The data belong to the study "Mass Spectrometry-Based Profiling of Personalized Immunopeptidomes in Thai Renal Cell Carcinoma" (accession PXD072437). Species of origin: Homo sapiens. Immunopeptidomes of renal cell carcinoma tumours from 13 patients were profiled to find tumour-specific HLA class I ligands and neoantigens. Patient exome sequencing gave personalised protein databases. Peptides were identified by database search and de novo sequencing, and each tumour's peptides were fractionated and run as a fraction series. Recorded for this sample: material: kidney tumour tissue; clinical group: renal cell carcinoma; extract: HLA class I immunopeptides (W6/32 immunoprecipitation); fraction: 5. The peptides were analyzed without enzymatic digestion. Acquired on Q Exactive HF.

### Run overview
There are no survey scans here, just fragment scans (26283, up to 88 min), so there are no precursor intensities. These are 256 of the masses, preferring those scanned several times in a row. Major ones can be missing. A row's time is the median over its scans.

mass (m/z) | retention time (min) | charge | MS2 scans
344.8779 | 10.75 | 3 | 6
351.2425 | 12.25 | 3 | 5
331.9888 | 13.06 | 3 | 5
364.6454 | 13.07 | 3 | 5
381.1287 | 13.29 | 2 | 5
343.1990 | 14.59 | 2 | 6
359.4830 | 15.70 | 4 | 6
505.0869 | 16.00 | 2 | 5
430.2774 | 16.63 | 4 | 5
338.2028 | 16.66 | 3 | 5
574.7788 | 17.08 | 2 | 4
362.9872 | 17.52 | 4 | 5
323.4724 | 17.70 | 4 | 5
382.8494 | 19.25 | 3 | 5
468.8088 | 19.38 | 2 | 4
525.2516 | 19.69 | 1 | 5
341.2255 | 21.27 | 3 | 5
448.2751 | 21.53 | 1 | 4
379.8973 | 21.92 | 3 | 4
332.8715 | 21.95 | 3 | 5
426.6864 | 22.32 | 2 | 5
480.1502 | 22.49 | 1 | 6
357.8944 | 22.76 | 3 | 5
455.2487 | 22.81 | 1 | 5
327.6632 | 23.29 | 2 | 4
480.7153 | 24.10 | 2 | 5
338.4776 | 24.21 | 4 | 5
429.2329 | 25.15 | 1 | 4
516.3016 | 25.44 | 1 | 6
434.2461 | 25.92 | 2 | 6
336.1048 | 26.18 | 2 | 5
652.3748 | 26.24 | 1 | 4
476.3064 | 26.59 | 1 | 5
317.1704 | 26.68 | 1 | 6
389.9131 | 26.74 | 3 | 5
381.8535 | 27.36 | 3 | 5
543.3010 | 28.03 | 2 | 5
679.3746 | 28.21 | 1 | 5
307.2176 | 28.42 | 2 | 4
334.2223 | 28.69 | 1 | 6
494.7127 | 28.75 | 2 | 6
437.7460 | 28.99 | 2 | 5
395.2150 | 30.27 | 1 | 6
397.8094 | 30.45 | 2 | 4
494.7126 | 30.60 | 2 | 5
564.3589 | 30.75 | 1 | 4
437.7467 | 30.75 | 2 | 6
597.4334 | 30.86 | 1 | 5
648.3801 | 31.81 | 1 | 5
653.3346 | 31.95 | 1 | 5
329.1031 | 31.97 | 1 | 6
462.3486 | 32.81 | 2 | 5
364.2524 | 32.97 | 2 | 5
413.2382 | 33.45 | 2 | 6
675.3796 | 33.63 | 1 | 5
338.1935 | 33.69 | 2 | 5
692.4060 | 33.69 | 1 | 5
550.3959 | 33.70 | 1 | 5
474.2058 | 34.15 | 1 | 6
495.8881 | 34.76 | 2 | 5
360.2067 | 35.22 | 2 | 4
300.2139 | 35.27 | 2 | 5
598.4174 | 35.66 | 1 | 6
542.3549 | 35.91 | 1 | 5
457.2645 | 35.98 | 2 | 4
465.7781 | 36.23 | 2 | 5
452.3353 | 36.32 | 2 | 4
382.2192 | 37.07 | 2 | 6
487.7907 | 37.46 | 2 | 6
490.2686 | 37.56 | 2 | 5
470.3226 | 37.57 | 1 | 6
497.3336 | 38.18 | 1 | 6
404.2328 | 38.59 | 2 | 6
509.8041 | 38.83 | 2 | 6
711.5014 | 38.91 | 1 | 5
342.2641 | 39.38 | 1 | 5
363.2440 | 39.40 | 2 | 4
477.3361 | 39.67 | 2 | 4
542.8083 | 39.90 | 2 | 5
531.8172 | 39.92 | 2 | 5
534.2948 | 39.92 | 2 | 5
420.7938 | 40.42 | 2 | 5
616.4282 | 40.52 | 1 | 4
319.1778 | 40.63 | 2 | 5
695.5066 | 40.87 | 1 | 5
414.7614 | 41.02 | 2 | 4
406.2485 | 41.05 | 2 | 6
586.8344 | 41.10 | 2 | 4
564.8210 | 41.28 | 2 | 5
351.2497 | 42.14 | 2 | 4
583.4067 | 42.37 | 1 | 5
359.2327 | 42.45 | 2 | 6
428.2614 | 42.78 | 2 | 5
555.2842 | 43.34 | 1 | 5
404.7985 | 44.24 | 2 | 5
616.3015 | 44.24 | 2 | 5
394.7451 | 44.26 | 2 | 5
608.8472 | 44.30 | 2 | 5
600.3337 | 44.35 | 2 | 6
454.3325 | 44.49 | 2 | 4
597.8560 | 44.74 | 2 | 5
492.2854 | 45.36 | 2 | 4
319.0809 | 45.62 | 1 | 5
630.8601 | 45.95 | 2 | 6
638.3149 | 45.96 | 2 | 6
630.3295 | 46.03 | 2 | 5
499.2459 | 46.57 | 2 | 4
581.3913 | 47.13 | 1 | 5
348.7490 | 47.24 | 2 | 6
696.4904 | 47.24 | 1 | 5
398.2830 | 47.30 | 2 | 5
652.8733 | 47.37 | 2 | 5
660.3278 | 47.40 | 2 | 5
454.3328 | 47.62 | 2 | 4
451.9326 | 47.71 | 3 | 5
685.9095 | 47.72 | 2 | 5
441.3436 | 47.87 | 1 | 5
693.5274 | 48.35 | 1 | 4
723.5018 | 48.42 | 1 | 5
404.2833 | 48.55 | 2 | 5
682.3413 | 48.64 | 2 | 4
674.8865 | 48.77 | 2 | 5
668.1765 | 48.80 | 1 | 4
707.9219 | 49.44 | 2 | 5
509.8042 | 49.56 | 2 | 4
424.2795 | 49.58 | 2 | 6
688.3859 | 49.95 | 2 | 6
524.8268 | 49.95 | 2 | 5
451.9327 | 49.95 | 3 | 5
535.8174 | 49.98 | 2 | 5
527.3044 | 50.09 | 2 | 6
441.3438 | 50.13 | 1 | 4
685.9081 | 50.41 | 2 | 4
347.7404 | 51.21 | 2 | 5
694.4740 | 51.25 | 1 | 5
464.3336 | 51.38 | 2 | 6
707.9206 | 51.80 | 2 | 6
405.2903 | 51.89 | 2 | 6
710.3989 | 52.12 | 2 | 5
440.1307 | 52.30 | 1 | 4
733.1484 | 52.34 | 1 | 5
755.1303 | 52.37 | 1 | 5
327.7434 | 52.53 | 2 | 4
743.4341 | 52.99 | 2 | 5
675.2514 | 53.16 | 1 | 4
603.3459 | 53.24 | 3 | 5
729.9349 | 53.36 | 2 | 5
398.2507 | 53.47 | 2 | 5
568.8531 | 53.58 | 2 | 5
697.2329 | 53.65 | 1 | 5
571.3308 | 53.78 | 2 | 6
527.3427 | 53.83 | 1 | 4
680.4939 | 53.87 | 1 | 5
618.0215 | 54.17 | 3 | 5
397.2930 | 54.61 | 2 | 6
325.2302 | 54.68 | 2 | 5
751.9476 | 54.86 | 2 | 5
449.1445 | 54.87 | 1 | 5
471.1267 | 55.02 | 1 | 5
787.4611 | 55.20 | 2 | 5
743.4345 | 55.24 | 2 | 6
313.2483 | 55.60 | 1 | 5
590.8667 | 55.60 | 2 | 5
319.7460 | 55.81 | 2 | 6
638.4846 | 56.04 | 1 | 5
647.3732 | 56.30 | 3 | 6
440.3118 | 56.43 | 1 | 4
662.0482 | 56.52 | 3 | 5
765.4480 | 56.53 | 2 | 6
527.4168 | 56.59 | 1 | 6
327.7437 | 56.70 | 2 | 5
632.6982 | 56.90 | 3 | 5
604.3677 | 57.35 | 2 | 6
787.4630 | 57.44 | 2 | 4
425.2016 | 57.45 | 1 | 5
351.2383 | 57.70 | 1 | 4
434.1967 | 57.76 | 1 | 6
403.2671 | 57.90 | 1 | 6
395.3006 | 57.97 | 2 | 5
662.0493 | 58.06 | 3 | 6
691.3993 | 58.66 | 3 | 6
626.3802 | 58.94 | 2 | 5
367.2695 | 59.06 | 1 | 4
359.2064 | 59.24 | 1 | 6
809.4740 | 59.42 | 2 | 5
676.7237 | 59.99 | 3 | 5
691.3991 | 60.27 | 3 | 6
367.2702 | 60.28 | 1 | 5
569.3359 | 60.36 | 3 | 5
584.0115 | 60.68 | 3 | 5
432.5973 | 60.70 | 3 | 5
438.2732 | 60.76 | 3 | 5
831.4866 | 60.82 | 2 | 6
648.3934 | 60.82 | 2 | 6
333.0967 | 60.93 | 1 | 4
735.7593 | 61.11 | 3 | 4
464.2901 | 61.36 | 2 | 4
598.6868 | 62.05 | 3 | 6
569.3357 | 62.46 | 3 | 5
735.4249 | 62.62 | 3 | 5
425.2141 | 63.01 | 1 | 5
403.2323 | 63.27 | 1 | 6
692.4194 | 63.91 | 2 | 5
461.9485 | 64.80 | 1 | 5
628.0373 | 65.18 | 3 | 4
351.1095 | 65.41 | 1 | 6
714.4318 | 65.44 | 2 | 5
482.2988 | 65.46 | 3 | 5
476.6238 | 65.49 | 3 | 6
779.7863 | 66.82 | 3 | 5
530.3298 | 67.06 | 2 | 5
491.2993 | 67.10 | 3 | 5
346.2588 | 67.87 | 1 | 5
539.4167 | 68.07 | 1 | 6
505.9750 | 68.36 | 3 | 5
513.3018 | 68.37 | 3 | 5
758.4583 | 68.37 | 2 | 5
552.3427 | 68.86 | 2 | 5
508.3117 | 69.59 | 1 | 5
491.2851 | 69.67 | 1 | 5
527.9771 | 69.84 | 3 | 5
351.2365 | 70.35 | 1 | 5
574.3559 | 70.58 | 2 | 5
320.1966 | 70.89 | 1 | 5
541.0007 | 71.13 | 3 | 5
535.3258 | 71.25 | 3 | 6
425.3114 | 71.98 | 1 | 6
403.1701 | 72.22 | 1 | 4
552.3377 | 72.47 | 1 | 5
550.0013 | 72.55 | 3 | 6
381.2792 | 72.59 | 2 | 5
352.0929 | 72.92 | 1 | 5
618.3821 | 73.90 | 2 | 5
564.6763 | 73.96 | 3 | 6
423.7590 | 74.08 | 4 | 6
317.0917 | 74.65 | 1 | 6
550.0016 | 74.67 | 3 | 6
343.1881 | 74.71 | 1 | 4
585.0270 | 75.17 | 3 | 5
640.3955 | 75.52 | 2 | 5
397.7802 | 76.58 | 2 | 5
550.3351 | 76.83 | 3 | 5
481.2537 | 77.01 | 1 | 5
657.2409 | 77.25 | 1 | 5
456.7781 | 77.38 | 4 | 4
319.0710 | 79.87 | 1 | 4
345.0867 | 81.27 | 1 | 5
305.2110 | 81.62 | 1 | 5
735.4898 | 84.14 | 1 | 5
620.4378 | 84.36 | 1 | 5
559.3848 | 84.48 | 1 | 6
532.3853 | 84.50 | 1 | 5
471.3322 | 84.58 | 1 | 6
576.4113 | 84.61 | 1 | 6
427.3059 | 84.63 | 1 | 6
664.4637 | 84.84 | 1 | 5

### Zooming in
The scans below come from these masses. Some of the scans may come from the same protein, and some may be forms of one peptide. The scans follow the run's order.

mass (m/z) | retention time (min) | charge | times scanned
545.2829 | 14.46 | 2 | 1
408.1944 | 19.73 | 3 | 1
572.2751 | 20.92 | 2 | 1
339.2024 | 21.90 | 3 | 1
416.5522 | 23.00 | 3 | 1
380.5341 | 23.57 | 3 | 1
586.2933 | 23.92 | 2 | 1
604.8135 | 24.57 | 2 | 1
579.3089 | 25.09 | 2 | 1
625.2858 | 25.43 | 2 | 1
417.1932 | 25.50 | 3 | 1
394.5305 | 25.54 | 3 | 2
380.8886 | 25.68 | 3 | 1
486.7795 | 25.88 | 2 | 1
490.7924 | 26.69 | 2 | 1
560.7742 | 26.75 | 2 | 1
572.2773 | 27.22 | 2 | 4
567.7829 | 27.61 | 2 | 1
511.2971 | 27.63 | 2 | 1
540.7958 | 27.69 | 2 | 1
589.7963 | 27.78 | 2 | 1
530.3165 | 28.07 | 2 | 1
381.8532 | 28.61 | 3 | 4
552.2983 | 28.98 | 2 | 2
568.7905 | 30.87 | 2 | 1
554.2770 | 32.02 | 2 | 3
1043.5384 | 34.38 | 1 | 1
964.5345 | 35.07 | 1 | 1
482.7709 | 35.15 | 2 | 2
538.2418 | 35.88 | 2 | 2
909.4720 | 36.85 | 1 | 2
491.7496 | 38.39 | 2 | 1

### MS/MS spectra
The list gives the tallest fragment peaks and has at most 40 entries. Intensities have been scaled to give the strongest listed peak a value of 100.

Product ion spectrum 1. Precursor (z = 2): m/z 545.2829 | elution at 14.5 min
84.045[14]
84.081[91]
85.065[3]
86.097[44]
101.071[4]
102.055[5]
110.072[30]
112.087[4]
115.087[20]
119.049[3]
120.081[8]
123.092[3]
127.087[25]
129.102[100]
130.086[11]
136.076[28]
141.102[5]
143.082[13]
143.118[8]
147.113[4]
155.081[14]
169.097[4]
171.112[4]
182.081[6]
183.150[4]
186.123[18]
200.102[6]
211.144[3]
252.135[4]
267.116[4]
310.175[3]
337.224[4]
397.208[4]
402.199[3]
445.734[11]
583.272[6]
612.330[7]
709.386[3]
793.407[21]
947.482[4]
Plausible peptides:
1. AAGPPISEGKY (confidence 0.99)
Source protein: Corneodesmosin (CDSN, Q15517), a common contaminant
Fragment assignments: 84.045 E-H2O immonium, 84.081 K-NH3 immonium, 86.097 L/I immonium, 102.055 E immonium, 115.087 a2, 136.076 Y immonium, 143.082 b2, 182.081 y1, 200.102 b3, 252.135 internal GPP, 310.175 y2, 397.208 y7^2+, 402.199 internal SEGK, 445.734 y8^2+, 583.272 y5, 793.407 y7, 947.482 y9

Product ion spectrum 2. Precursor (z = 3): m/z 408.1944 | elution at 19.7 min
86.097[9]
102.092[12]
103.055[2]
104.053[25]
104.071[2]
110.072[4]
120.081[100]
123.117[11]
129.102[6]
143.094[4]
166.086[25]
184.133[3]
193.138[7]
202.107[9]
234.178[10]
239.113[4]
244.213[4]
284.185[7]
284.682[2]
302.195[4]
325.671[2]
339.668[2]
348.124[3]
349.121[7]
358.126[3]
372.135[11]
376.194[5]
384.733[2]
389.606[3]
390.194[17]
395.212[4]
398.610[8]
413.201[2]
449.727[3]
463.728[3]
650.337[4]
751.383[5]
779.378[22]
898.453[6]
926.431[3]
Plausible peptides:
1. THRPTGEFMF (confidence 0.99)
Source protein: HLA class II histocompatibility antigen, DP alpha 1 chain (HLA-DPA1, P20036)
Fragment assignments: 104.053 M immonium, 110.072 H immonium, 120.081 F immonium, 166.086 y1, 239.113 b2, 325.671 b6^2+, 390.194 b7^2+, 395.212 b3, 463.728 b8^2+, 650.337 b6, 751.383 a7, 779.378 b7

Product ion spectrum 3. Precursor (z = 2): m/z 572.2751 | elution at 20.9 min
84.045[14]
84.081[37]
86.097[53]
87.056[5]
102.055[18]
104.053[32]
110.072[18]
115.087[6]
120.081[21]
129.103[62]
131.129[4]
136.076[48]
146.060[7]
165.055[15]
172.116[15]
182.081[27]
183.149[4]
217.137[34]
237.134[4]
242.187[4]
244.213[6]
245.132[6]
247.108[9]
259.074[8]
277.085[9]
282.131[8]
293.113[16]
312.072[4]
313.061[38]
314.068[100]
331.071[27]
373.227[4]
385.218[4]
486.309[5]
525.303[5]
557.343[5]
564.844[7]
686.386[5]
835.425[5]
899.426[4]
Plausible peptides:
1. MLKIAEM(ox)EY (confidence 0.99)
Source protein: Bystin (BYSL, Q13895)
Fragment assignments: 84.045 E-H2O immonium, 84.081 K-NH3 immonium, 86.097 L/I immonium, 102.055 E immonium, 104.053 M immonium, 136.076 Y immonium, 182.081 y1, 217.137 a2, 245.132 b2, 293.113 y2-H2O, 373.227 b3, 486.309 b4, 557.343 b5, 686.386 b6, 835.425 y7-CH4SO, 899.426 y7

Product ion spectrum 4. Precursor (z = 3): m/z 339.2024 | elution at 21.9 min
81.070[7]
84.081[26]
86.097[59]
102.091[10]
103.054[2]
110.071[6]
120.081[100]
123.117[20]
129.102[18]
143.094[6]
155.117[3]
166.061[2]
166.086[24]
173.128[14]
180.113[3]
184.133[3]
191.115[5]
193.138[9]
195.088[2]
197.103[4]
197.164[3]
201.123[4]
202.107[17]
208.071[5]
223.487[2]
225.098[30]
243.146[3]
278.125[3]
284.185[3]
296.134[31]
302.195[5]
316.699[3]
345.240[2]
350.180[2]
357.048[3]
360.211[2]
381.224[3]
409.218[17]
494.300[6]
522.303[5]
Plausible peptides:
1. SHALIKSLF (confidence 0.99)
Source protein: Unconventional myosin-Ib (MYO1B, O43795)
Fragment assignments: 84.081 K-NH3 immonium, 86.097 L/I immonium, 110.071 H immonium, 120.081 F immonium, 166.086 y1, 173.128 internal SL-CO, 197.103 a2, 201.123 internal SL, 225.098 b2, 278.125 b3-H2O, 296.134 b3, 316.699 b6-H2O^2+, 360.211 b7-H2O^2+, 381.224 a4, 409.218 b4, 494.300 y4, 522.303 b5

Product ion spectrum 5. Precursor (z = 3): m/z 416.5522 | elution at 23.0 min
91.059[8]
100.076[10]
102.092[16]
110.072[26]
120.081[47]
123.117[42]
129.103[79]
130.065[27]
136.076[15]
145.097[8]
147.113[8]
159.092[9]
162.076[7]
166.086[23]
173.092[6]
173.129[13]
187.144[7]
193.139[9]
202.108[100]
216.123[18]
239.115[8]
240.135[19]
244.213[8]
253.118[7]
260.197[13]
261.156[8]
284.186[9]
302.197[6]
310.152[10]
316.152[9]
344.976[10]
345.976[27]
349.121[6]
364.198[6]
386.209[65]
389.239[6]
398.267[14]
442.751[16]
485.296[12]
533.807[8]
Plausible peptides:
1. ATHYWSLEKL (confidence 0.90)
Source protein: Kinesin-like protein KIF1B (KIF1B, O60333)
Fragment assignments: 110.072 H immonium, 136.076 Y immonium, 145.097 a2, 159.092 W immonium, 173.092 b2, 260.197 y2, 310.152 b3, 389.239 y3, 485.296 y4-NH3

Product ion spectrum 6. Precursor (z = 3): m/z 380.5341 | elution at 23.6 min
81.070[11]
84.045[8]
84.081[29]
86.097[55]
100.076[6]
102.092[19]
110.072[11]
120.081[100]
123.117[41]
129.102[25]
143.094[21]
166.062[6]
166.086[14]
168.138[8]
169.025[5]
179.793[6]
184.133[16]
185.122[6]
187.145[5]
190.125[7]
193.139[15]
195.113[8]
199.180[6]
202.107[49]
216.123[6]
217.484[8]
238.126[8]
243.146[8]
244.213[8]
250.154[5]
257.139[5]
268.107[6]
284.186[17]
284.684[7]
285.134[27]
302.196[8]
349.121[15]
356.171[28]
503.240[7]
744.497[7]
Plausible peptides:
1. FHAFLKTEF (confidence 0.98)
Source protein: Regulator of G-protein signaling 16 (RGS16, O15492)
Fragment assignments: 84.045 E-H2O immonium, 84.081 K-NH3 immonium, 86.097 L/I immonium, 110.072 H immonium, 120.081 F immonium, 166.086 y1, 257.139 a2, 285.134 b2, 356.171 b3, 503.240 b4

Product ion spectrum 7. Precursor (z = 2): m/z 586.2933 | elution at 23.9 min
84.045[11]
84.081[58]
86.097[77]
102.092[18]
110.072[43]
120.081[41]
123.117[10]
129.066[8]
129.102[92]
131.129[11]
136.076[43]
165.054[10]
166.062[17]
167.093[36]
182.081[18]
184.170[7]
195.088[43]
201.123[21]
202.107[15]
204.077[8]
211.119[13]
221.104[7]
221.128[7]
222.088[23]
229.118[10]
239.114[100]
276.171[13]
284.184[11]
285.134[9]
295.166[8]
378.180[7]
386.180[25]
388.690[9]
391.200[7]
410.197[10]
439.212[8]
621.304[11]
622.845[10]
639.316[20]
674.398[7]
Plausible peptides:
1. THFTFKDLY (confidence 0.98)
Source protein: Guanine nucleotide-binding protein G(i) subunit alpha-3 (GNAI3, P08754)
Fragment assignments: 84.081 K-NH3 immonium, 86.097 L/I immonium, 110.072 H immonium, 120.081 F immonium, 136.076 Y immonium, 182.081 y1, 201.123 internal DL-CO, 211.119 a2, 221.104 b2-H2O, 229.118 internal DL, 239.114 b2, 276.171 internal FK, 285.134 internal HF, 295.166 y2, 386.180 b3, 391.200 internal FKD, 410.197 y3, 439.212 b7^2+

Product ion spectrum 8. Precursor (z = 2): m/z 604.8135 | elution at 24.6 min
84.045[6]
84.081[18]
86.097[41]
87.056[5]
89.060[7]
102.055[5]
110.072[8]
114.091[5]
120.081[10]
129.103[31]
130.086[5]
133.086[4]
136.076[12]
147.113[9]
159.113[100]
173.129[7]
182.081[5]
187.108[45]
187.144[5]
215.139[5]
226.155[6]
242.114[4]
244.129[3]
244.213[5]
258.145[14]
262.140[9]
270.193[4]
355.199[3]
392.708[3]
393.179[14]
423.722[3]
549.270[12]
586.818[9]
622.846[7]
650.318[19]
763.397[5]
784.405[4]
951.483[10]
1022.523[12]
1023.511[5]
Plausible peptides:
1. SVASTITGVMDK (confidence 0.99)
Source protein: Perilipin-2 (PLIN2, Q99541)
Fragment assignments: 84.081 K-NH3 immonium, 86.097 L/I immonium, 129.103 y1-H2O, 130.086 y1-NH3, 147.113 y1, 159.113 a2, 187.108 b2, 187.144 internal TI-CO, 215.139 internal TI, 244.129 y2-H2O, 258.145 b3, 262.140 y2, 393.179 y3, 423.722 y8-H2O^2+, 549.270 y5, 650.318 y6, 763.397 y7, 951.483 y9, 1022.523 y10

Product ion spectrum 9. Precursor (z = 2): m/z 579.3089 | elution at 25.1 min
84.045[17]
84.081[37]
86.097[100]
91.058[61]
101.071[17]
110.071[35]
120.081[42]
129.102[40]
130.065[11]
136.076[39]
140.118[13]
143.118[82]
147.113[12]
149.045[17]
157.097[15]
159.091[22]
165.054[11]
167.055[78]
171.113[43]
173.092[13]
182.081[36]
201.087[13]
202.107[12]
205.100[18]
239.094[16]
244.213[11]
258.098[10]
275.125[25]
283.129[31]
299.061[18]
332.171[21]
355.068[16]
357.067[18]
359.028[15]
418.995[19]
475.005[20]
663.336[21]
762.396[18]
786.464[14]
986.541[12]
Plausible peptides:
1. HHFLQVLTY (confidence 0.99)
Source protein: Protein timeless homolog (TIMELESS, Q9UNS1)
Fragment assignments: 84.045 Q-NH3 immonium, 86.097 L/I immonium, 101.071 Q immonium, 110.071 H immonium, 120.081 F immonium, 136.076 Y immonium, 182.081 y1, 275.125 b2, 283.129 y2, 332.171 b5^2+, 663.336 b5

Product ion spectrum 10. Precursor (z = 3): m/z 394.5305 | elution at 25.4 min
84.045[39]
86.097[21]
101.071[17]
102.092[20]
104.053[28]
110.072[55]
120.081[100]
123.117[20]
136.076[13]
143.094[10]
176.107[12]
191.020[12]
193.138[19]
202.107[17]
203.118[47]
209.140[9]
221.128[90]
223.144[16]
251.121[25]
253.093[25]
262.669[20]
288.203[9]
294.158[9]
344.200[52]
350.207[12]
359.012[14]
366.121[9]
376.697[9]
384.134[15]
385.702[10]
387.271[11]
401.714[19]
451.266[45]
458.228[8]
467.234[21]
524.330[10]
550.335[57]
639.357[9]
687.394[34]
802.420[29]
Plausible peptides:
1. TFMDHVLRY (confidence 0.99)
Source protein: ATP-citrate synthase (ACLY, P53396)
Fragment assignments: 86.097 L/I immonium, 104.053 M immonium, 110.072 H immonium, 120.081 F immonium, 136.076 Y immonium, 221.128 a2, 253.093 internal DH, 344.200 y5^2+, 384.134 internal MDH, 401.714 y6^2+, 451.266 y3, 458.228 y7-H2O^2+, 467.234 y7^2+, 550.335 y4, 687.394 y5, 802.420 y6

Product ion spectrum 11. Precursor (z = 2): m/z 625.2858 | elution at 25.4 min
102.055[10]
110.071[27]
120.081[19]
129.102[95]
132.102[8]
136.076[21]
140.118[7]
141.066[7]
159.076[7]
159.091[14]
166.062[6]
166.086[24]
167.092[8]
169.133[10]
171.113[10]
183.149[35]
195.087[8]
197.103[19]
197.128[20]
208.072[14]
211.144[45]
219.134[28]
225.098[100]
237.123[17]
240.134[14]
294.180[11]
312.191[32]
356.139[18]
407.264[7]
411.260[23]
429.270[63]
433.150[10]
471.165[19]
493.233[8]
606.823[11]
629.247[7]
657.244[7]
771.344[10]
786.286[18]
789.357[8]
Plausible peptides:
1. SHMDWEKVAF (confidence 0.99)
Source protein: Nucleolar transcription factor 1 (UBTF, P17480)
Fragment assignments: 102.055 E immonium, 110.071 H immonium, 120.081 F immonium, 159.091 W immonium, 166.086 y1, 167.092 y1 M+1, 197.103 a2, 225.098 b2, 237.123 y2, 356.139 b3, 433.150 internal MDW, 471.165 b4, 629.247 a5, 657.244 b5, 786.286 b6

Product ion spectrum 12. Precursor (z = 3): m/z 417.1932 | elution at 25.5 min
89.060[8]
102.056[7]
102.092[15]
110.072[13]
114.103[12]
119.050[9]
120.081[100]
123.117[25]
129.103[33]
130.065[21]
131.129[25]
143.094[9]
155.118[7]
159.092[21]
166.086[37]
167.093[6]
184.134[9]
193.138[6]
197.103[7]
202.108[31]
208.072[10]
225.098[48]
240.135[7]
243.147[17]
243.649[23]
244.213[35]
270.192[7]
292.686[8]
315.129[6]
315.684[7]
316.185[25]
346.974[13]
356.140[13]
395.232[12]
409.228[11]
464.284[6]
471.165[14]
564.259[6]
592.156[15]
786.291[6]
Same neutral mass as scan 11, in a different charge state and at about the same time. Shared peaks include that scan's b2, b3, b4, b6 and y1.
Plausible peptides:
1. SHMDWEKVAF (confidence 0.99)
Source protein: Nucleolar transcription factor 1 (UBTF, P17480)
Fragment assignments: 102.056 E immonium, 110.072 H immonium, 120.081 F immonium, 159.092 W immonium, 166.086 y1, 197.103 a2, 225.098 b2, 356.140 b3, 464.284 y4, 471.165 b4, 786.291 b6

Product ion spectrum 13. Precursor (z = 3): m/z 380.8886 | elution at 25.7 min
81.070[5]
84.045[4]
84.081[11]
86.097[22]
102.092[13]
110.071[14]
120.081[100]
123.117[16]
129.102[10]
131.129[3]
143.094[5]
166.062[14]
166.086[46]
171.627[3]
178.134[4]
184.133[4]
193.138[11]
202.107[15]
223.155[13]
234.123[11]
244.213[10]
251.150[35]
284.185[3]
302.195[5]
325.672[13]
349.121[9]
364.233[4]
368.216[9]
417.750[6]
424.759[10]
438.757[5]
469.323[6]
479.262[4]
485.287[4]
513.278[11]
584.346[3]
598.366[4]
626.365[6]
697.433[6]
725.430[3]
Plausible peptides:
1. LHIDQRLVF (confidence 0.99)
Source protein: GTP-binding protein 1 (GTPBP1, O00178)
Fragment assignments: 84.045 Q-NH3 immonium, 86.097 L/I immonium, 110.071 H immonium, 120.081 F immonium, 166.086 y1, 223.155 a2, 251.150 b2, 364.233 b3, 438.757 b7^2+, 479.262 b4, 513.278 internal IDQR

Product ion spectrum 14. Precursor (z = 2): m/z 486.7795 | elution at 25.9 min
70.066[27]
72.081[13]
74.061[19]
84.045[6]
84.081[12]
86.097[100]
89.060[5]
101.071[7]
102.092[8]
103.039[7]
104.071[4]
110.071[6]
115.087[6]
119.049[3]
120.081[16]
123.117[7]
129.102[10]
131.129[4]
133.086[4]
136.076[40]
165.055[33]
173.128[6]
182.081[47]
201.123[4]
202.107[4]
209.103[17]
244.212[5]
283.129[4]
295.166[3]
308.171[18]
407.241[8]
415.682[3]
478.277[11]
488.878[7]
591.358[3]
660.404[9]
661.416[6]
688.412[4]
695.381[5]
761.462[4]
Plausible peptides:
1. AHVVALSLY (confidence 0.99)
Source protein: Zinc finger SWIM domain-containing protein 5 (ZSWIM5, Q9P217) (or a close relative)
Fragment assignments: 72.081 V immonium, 86.097 L/I immonium, 110.071 H immonium, 136.076 Y immonium, 173.128 internal LS-CO, 182.081 y1, 201.123 internal LS, 209.103 b2, 295.166 y2, 308.171 b3, 407.241 b4, 478.277 b5, 591.358 b6

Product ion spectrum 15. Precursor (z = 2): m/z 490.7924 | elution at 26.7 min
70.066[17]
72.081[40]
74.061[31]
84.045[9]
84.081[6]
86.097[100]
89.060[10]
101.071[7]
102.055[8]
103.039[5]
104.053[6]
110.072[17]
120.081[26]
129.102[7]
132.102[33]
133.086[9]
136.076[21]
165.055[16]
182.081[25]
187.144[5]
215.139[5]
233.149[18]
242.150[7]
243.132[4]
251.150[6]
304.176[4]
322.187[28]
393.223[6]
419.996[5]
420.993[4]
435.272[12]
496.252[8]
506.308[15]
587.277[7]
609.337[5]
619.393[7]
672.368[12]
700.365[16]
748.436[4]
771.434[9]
Plausible peptides:
1. IAHIALETL (confidence 0.99)
Source protein: Flotillin-1 (FLOT1, O75955)
Fragment assignments: 74.061 T immonium, 84.045 E-H2O immonium, 86.097 L/I immonium, 102.055 E immonium, 110.072 H immonium, 132.102 y1, 215.139 y2-H2O, 233.149 y2, 243.132 internal LE, 251.150 internal HI, 304.176 b3-H2O, 322.187 b3, 393.223 internal AHIA, 435.272 b4, 506.308 b5, 619.393 b6, 748.436 b7

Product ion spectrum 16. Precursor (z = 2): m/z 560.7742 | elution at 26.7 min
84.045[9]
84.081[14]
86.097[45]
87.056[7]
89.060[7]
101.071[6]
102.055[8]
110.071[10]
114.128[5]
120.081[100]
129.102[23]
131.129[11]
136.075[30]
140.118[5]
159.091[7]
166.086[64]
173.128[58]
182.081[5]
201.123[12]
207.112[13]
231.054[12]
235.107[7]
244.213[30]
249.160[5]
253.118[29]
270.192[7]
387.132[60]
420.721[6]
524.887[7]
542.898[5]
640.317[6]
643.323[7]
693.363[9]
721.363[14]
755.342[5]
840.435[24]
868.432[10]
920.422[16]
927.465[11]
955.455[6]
Plausible peptides:
1. SLYRNSFSF (confidence 0.98)
Source protein: Regulator of cell cycle RGCC (RGCC, Q9H4X1)
Fragment assignments: 86.097 L/I immonium, 87.056 N immonium, 120.081 F immonium, 136.075 Y immonium, 166.086 y1, 173.128 a2, 201.123 b2, 235.107 y2-H2O, 253.118 y2, 693.363 a6, 721.363 b6, 840.435 a7, 868.432 b7, 920.422 y7, 927.465 a8, 955.455 b8

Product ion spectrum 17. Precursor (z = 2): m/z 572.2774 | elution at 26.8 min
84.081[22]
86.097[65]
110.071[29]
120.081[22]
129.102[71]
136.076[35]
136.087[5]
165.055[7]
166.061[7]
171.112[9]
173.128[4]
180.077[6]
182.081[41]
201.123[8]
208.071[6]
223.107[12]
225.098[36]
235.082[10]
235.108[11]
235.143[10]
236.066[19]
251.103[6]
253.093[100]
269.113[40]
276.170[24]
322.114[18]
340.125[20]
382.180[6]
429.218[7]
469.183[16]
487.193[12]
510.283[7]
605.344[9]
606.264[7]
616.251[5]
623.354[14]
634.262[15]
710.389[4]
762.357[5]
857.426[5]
Plausible peptides:
1. DHSFFKISY (confidence 0.99)
Source protein: HLA class II histocompatibility antigen, DQ alpha 1 chain (HLA-DQA1, P01909) (or a close relative)
Fragment assignments: 84.081 K-NH3 immonium, 86.097 L/I immonium, 110.071 H immonium, 120.081 F immonium, 136.076 Y immonium, 173.128 internal IS-CO, 182.081 y1, 201.123 internal IS, 225.098 a2, 235.082 b2-H2O, 235.108 internal SF, 251.103 y2-H2O, 253.093 b2, 269.113 y2, 276.170 internal FK, 322.114 b3-H2O, 340.125 b3, 429.218 b7-H2O^2+, 469.183 b4-H2O, 487.193 b4, 606.264 a5, 616.251 b5-H2O, 634.262 b5, 762.357 b6, 857.426 b7-H2O

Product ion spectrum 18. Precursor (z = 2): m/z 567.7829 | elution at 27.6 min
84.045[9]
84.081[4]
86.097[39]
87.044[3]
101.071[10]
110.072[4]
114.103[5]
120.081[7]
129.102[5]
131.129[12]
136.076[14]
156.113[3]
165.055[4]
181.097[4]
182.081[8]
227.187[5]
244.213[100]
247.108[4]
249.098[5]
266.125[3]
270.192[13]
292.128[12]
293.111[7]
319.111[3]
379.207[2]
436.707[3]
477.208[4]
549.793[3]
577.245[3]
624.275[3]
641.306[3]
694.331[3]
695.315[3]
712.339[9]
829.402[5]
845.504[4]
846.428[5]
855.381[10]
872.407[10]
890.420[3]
Plausible peptides:
1. QHIDFAIQY (confidence 0.99)
Source protein: GPN-loop GTPase 3 (GPN3, Q9UHW5)
Fragment assignments: 84.045 Q-NH3 immonium, 86.097 L/I immonium, 101.071 a1, 110.072 H immonium, 120.081 F immonium, 136.076 Y immonium, 182.081 y1, 249.098 b2-NH3, 266.125 b2, 292.128 y2-H2O, 293.111 y2-NH3, 379.207 b3, 477.208 b4-NH3, 624.275 b5-NH3, 641.306 b5, 694.331 b6-H2O, 695.315 b6-NH3, 712.339 b6

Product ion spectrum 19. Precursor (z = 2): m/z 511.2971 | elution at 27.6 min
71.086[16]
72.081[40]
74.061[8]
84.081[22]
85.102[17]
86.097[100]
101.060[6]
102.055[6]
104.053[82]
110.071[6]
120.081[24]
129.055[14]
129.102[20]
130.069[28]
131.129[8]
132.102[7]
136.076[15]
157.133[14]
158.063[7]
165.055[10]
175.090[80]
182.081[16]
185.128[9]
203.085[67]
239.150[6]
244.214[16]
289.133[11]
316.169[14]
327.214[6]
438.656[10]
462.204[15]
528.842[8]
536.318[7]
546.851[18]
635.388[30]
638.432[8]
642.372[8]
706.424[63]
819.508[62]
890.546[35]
Plausible peptides:
1. MALAVRVVY (confidence 0.99)
Source protein: Selenoprotein W (SELENOW, P63302)
Fragment assignments: 72.081 V immonium, 86.097 L/I immonium, 104.053 M immonium, 136.076 Y immonium, 157.133 internal AL-CO, 175.090 a2, 182.081 y1, 185.128 internal AL, 203.085 b2, 316.169 b3, 327.214 internal AVR, 536.318 y4, 635.388 y5, 642.372 b6, 706.424 y6, 819.508 y7, 890.546 y8

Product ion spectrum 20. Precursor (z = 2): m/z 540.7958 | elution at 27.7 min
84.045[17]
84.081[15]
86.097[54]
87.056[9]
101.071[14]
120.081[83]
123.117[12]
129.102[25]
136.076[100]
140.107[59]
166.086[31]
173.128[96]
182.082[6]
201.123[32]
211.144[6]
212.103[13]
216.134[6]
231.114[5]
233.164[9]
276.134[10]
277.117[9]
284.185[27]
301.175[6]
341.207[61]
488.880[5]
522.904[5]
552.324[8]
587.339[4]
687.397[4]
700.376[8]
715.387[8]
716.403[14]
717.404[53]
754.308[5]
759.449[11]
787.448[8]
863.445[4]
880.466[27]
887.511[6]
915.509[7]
Plausible peptides:
1. SLYPRGIQF (confidence 0.98)
Source protein: Linker for activation of T-cells family member 1 (LAT, O43561)
Fragment assignments: 84.045 Q-NH3 immonium, 86.097 L/I immonium, 101.071 Q immonium, 120.081 F immonium, 136.076 Y immonium, 166.086 y1, 173.128 a2, 201.123 b2, 276.134 y2-H2O, 277.117 y2-NH3, 552.324 internal PRGIQ, 700.376 y6-NH3, 717.404 y6, 759.449 a7, 787.448 b7, 863.445 y7-NH3, 880.466 y7, 887.511 a8, 915.509 b8

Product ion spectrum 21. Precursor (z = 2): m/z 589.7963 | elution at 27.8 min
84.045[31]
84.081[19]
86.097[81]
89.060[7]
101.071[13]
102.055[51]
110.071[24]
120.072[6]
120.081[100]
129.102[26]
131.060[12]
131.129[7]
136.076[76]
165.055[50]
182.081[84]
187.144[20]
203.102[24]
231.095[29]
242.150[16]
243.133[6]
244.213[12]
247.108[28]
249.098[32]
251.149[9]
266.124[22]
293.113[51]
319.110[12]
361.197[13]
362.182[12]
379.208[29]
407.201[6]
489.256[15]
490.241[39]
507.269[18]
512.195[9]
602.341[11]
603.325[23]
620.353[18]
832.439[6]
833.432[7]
Plausible peptides:
1. QHLQLFTEY (confidence 0.99)
Source protein: Atlastin-1 (ATL1, Q8WXF7) (or a close relative)
Fragment assignments: 84.045 E-H2O immonium, 86.097 L/I immonium, 101.071 a1, 102.055 E immonium, 110.071 H immonium, 120.081 F immonium, 136.076 Y immonium, 182.081 y1, 203.102 internal TE-CO, 231.095 internal TE, 242.150 internal LQ, 249.098 b2-NH3, 251.149 internal HL, 266.124 b2, 293.113 y2-H2O, 361.197 b3-H2O, 362.182 b3-NH3, 379.208 b3, 489.256 b4-H2O, 490.241 b4-NH3, 507.269 b4, 602.341 b5-H2O, 603.325 b5-NH3, 620.353 b5

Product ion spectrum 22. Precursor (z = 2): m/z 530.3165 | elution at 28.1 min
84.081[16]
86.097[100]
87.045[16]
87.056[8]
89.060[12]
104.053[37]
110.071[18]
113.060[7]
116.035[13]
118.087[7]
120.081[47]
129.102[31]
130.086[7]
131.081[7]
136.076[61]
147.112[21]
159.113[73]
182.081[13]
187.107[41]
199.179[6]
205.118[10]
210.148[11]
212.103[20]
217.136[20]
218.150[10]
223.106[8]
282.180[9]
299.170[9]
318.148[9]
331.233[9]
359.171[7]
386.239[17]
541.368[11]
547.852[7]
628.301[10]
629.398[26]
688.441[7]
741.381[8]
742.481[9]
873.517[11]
Plausible peptides:
1. SVMLGAGLLAK (confidence 0.99)
Source protein: Cytoplasmic aconitate hydratase (ACO1, P21399)
Fragment assignments: 84.081 K-NH3 immonium, 86.097 L/I immonium, 104.053 M immonium, 129.102 y1-H2O, 130.086 y1-NH3, 147.112 y1, 159.113 a2, 187.107 b2, 218.150 y2, 299.170 internal LGAG, 318.148 b3, 331.233 y3, 629.398 y7, 742.481 y8, 873.517 y9

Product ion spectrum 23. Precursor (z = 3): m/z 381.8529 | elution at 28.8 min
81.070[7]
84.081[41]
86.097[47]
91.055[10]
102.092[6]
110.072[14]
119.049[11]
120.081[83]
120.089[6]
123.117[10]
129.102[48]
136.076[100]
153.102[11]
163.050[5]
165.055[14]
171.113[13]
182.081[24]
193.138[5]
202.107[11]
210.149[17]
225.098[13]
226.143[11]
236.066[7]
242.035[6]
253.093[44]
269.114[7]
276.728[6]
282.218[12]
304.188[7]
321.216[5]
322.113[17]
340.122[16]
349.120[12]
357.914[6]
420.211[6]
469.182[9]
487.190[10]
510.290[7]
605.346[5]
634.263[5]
The same neutral mass as scan 17, at another charge, but 2 min later. The peaks in common include that scan's b2, b3, b4, b5, y1 and y2.
Plausible peptides:
1. DHSFFKISY (confidence 0.99)
Source protein: HLA class II histocompatibility antigen, DQ alpha 1 chain (HLA-DQA1, P01909) (or a close relative)
Fragment assignments: 84.081 K-NH3 immonium, 86.097 L/I immonium, 110.072 H immonium, 120.081 F immonium, 136.076 Y immonium, 182.081 y1, 225.098 a2, 253.093 b2, 269.114 y2, 322.113 b3-H2O, 340.122 b3, 469.182 b4-H2O, 487.190 b4, 510.290 y4, 634.263 b5

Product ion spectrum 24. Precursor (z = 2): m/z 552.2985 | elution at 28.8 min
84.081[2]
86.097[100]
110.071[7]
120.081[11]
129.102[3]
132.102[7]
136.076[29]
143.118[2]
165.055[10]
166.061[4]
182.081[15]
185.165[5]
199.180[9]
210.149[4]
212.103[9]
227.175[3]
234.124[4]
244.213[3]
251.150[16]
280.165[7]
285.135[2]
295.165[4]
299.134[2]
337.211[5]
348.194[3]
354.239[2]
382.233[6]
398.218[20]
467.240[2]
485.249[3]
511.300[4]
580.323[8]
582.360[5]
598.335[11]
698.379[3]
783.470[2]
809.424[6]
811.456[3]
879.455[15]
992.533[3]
Plausible peptides:
1. IHFISPNIY (confidence 0.99)
Source protein: Proteasome subunit beta type-7 (PSMB7, Q99436)
Fragment assignments: 86.097 L/I immonium, 110.071 H immonium, 120.081 F immonium, 136.076 Y immonium, 182.081 y1, 212.103 internal PN, 251.150 b2, 285.135 internal HF, 295.165 y2, 299.134 internal SPN, 348.194 b6^2+, 398.218 b3, 485.249 internal HFIS, 511.300 b4, 580.323 b5-H2O, 598.335 b5, 809.424 b7

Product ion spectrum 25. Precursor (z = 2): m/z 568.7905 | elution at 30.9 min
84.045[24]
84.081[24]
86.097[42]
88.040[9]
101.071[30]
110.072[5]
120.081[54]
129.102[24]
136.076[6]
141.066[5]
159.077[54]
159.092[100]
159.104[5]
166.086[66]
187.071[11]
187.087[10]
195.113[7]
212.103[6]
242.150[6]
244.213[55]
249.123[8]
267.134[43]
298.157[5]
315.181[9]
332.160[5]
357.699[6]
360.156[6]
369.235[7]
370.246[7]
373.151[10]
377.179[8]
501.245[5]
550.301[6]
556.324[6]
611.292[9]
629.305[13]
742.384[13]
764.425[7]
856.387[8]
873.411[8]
Plausible peptides:
1. DAWKQLQTF (confidence 0.99)
Source protein: Acyl-coenzyme A thioesterase 1 (ACOT1, Q86TX2) (or a close relative)
Fragment assignments: 84.045 Q-NH3 immonium, 84.081 K-NH3 immonium, 86.097 L/I immonium, 88.040 a1, 101.071 Q immonium, 120.081 F immonium, 159.077 a2, 159.092 W immonium, 166.086 y1, 187.071 b2, 242.150 internal QL, 249.123 y2-H2O, 267.134 y2, 315.181 internal WK, 370.246 internal KQL, 373.151 b3, 377.179 y3-H2O, 501.245 b4, 556.324 internal WKQL, 611.292 b5-H2O, 629.305 b5, 742.384 b6, 764.425 y6

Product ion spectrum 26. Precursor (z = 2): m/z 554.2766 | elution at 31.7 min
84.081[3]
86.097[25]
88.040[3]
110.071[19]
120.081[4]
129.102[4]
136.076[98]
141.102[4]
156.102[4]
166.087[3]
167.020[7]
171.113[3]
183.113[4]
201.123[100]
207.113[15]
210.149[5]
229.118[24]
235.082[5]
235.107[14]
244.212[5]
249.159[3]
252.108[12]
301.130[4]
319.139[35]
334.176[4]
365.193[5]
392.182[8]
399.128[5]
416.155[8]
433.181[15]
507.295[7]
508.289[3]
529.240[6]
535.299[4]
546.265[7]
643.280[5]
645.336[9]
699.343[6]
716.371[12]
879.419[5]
Plausible peptides:
1. DLYAVINHY (confidence 0.99)
Source protein: Ubiquitin carboxyl-terminal hydrolase 19 (USP19, O94966)
Fragment assignments: 86.097 L/I immonium, 88.040 a1, 110.071 H immonium, 136.076 Y immonium, 171.113 internal AV, 201.123 a2, 207.113 internal YA-CO, 229.118 b2, 235.107 internal YA, 252.108 internal NH, 301.130 y2-H2O, 319.139 y2, 334.176 internal YAV, 365.193 internal INH, 392.182 b3, 416.155 y3-NH3, 433.181 y3, 529.240 y4-NH3, 546.265 y4, 645.336 y5, 699.343 y6-NH3, 716.371 y6

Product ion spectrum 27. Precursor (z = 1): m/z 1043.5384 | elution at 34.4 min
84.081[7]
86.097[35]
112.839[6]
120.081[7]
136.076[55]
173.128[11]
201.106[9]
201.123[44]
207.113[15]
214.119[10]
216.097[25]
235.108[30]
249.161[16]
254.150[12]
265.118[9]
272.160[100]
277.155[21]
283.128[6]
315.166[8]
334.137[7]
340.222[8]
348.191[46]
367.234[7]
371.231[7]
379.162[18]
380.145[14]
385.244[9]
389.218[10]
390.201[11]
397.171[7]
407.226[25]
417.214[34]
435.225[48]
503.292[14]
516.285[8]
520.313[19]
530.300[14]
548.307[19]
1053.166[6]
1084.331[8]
Plausible peptides:
1. SLAYLVNTY (confidence 0.99)
Source protein: Mitochondrial carrier homolog 2 (MTCH2, Q9Y6C9)
Fragment assignments: 86.097 L/I immonium, 136.076 Y immonium, 173.128 a2, 201.123 b2, 207.113 internal AY-CO, 214.119 internal VN, 216.097 internal NT, 235.108 internal AY, 249.161 internal YL-CO, 265.118 y2-H2O, 272.160 b3, 277.155 internal YL, 283.128 y2, 315.166 internal VNT, 348.191 internal LAY, 379.162 y3-H2O, 397.171 y3, 407.226 a4, 417.214 b4-H2O, 435.225 b4, 520.313 a5, 530.300 b5-H2O, 548.307 b5

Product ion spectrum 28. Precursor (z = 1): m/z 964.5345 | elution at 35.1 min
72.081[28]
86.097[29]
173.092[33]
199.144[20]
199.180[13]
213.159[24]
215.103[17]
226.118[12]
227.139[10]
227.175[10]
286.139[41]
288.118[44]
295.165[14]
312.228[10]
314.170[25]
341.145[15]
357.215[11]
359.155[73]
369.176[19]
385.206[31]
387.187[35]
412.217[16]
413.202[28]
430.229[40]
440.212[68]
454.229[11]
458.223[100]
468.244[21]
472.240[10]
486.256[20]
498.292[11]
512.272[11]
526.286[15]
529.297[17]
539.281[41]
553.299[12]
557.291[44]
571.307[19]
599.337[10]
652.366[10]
Plausible peptides:
1. ATADVVILY (confidence 0.99)
Source protein: SWI/SNF-related matrix-associated actin-dependent regulator of chromatin subfamily A member 5 (SMARCA5, O60264)
Fragment assignments: 72.081 V immonium, 86.097 L/I immonium, 173.092 b2, 199.144 internal VV, 199.180 internal IL-CO, 213.159 internal VI, 215.103 internal DV, 227.175 internal IL, 286.139 internal ADV, 288.118 internal TAD, 295.165 y2, 312.228 internal VVI, 314.170 internal DVV, 341.145 b4-H2O, 359.155 b4, 385.206 internal ADVV, 387.187 internal TADV, 430.229 a5, 440.212 b5-H2O, 458.223 b5, 529.297 a6, 539.281 b6-H2O, 557.291 b6, 652.366 b7-H2O

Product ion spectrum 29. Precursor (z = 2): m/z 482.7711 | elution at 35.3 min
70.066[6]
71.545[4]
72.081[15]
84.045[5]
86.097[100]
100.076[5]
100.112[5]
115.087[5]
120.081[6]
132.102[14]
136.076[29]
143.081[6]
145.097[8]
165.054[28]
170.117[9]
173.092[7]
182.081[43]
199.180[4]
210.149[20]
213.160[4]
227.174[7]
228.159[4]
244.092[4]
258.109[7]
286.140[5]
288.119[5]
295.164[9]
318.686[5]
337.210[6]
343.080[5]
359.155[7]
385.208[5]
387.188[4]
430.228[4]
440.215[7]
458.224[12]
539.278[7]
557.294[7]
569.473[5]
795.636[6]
The same neutral mass as scan 28, in a different charge state and at about the same time. Recurring here: scan 28's b2, b4, b5, b6 and y2.
Plausible peptides:
1. ATADVVILY (confidence 0.90)
Source protein: SWI/SNF-related matrix-associated actin-dependent regulator of chromatin subfamily A member 5 (SMARCA5, O60264)
Fragment assignments: 72.081 V immonium, 86.097 L/I immonium, 136.076 Y immonium, 145.097 a2, 173.092 b2, 182.081 y1, 199.180 internal IL-CO, 213.160 internal VI, 227.174 internal IL, 286.140 internal ADV, 288.119 internal TAD, 295.164 y2, 359.155 b4, 385.208 internal ADVV, 387.188 internal TADV, 430.228 a5, 440.215 b5-H2O, 458.224 b5, 539.278 b6-H2O, 557.294 b6

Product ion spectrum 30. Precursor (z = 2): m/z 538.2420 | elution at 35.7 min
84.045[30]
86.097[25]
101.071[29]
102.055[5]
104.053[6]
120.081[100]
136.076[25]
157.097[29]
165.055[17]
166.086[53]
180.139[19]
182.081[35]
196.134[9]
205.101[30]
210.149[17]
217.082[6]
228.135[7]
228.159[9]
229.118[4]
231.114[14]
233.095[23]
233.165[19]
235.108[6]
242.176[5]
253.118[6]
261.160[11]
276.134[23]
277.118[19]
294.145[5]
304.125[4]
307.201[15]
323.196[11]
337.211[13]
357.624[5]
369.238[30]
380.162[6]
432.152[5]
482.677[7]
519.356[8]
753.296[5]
Plausible peptides:
1. TMFSSEVQF (confidence 0.98)
Source protein: ATP-citrate synthase (ACLY, P53396)
Fragment assignments: 84.045 E-H2O immonium, 101.071 Q immonium, 102.055 E immonium, 104.053 M immonium, 120.081 F immonium, 166.086 y1, 205.101 a2, 233.095 b2, 276.134 y2-H2O, 277.118 y2-NH3, 294.145 y2, 380.162 b3

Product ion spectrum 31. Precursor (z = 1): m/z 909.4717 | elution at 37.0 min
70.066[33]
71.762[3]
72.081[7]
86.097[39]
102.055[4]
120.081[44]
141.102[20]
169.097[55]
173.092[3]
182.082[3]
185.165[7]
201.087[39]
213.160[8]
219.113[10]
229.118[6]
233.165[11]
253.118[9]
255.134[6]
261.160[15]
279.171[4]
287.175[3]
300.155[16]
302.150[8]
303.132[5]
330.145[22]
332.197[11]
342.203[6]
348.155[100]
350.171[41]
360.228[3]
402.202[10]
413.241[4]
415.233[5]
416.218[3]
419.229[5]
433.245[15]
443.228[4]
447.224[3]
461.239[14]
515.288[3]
Plausible peptides:
1. EAFLVPAY (confidence 0.95)
Source protein: Gamma-secretase subunit PEN-2 (PSENEN, Q9NZ42)
Fragment assignments: 70.066 P immonium, 72.081 V immonium, 86.097 L/I immonium, 102.055 a1, 120.081 F immonium, 141.102 internal PA-CO, 169.097 internal PA, 173.092 a2, 182.082 y1, 185.165 internal LV-CO, 201.087 b2, 213.160 internal LV, 219.113 internal AF, 233.165 internal FL-CO, 253.118 y2, 261.160 internal FL, 332.197 internal AFL, 348.155 b3, 350.171 y3, 360.228 internal FLV, 433.245 a4, 443.228 b4-H2O, 461.239 b4

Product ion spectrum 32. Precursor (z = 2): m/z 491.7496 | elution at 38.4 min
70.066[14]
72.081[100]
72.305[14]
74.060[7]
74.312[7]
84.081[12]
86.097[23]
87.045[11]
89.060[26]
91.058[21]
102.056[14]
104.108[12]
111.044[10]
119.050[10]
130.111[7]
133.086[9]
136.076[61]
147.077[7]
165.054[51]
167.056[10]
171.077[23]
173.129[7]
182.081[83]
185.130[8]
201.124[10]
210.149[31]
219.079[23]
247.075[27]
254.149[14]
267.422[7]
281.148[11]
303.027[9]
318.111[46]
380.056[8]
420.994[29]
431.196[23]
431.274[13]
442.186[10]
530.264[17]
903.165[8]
Plausible peptides:
1. DMALVATVY (confidence 0.99)
Source protein: Pre-rRNA-processing protein TSR1 homolog (TSR1, Q2NL82)
Fragment assignments: 72.081 V immonium, 74.060 T immonium, 86.097 L/I immonium, 136.076 Y immonium, 173.129 internal TV-CO, 182.081 y1, 185.130 internal AL, 201.124 internal TV, 219.079 a2, 247.075 b2, 281.148 y2, 318.111 b3, 431.196 b4, 530.264 b5

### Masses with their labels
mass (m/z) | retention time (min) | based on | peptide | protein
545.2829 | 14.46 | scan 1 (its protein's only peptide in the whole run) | AAGPPISEGKY | CDSN, a contaminant (rests on one peptide)
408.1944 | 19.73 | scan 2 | THRPTGEFMF | HLA-DPA1
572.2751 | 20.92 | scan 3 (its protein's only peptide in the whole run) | MLKIAEM(ox)EY | BYSL (rests on one peptide)
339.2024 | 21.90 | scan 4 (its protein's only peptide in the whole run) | SHALIKSLF | MYO1B (rests on one peptide)
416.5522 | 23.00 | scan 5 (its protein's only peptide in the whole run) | ATHYWSLEKL | KIF1B (rests on one peptide)
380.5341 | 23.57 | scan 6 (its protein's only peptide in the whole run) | FHAFLKTEF | RGS16 (rests on one peptide)
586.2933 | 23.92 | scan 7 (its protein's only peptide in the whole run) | THFTFKDLY | GNAI3 (rests on one peptide)
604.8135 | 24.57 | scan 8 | SVASTITGVMDK | PLIN2
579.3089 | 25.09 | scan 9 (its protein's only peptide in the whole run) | HHFLQVLTY | TIMELESS (rests on one peptide)
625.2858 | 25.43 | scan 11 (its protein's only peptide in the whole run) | SHMDWEKVAF | UBTF (rests on one peptide)
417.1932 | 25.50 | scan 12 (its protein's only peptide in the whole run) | SHMDWEKVAF | UBTF (rests on one peptide)
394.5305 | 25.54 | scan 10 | TFMDHVLRY | ACLY
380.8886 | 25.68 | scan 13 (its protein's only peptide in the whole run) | LHIDQRLVF | GTPBP1 (rests on one peptide)
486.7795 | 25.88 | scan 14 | AHVVALSLY | ZSWIM5 (or a close relative)
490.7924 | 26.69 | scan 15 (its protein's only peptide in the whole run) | IAHIALETL | FLOT1 (rests on one peptide)
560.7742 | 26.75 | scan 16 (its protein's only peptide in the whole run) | SLYRNSFSF | RGCC (rests on one peptide)
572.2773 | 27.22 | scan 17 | DHSFFKISY | HLA-DQA1 (or a close relative)
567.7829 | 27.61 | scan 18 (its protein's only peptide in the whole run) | QHIDFAIQY | GPN3 (rests on one peptide)
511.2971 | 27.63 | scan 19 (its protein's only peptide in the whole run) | MALAVRVVY | SELENOW (rests on one peptide)
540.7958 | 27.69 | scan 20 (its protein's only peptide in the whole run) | SLYPRGIQF | LAT (rests on one peptide)
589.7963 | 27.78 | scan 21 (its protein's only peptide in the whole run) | QHLQLFTEY | ATL1 (or a close relative) (rests on one peptide)
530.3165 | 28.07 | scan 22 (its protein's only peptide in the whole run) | SVMLGAGLLAK | ACO1 (rests on one peptide)
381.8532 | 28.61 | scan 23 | DHSFFKISY | HLA-DQA1 (or a close relative)
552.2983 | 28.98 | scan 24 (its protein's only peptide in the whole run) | IHFISPNIY | PSMB7 (rests on one peptide)
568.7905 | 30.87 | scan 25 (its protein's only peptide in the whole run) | DAWKQLQTF | ACOT1 (or a close relative) (rests on one peptide)
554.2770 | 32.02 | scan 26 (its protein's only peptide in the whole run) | DLYAVINHY | USP19 (rests on one peptide)
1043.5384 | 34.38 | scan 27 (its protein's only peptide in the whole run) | SLAYLVNTY | MTCH2 (rests on one peptide)
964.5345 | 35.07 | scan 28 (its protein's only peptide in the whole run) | ATADVVILY | SMARCA5 (rests on one peptide)
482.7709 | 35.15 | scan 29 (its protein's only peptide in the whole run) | ATADVVILY | SMARCA5 (rests on one peptide)
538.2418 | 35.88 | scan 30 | TMFSSEVQF | ACLY
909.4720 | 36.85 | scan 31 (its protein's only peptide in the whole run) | EAFLVPAY | PSENEN (rests on one peptide)
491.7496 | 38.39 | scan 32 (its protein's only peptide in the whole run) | DMALVATVY | TSR1 (rests on one peptide)

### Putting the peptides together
- Scans 10 and 30: 2 peptides of ATP-citrate synthase (ACLY, P53396). These scans cover residues 696-704 and 750-758 of its 1101 residues.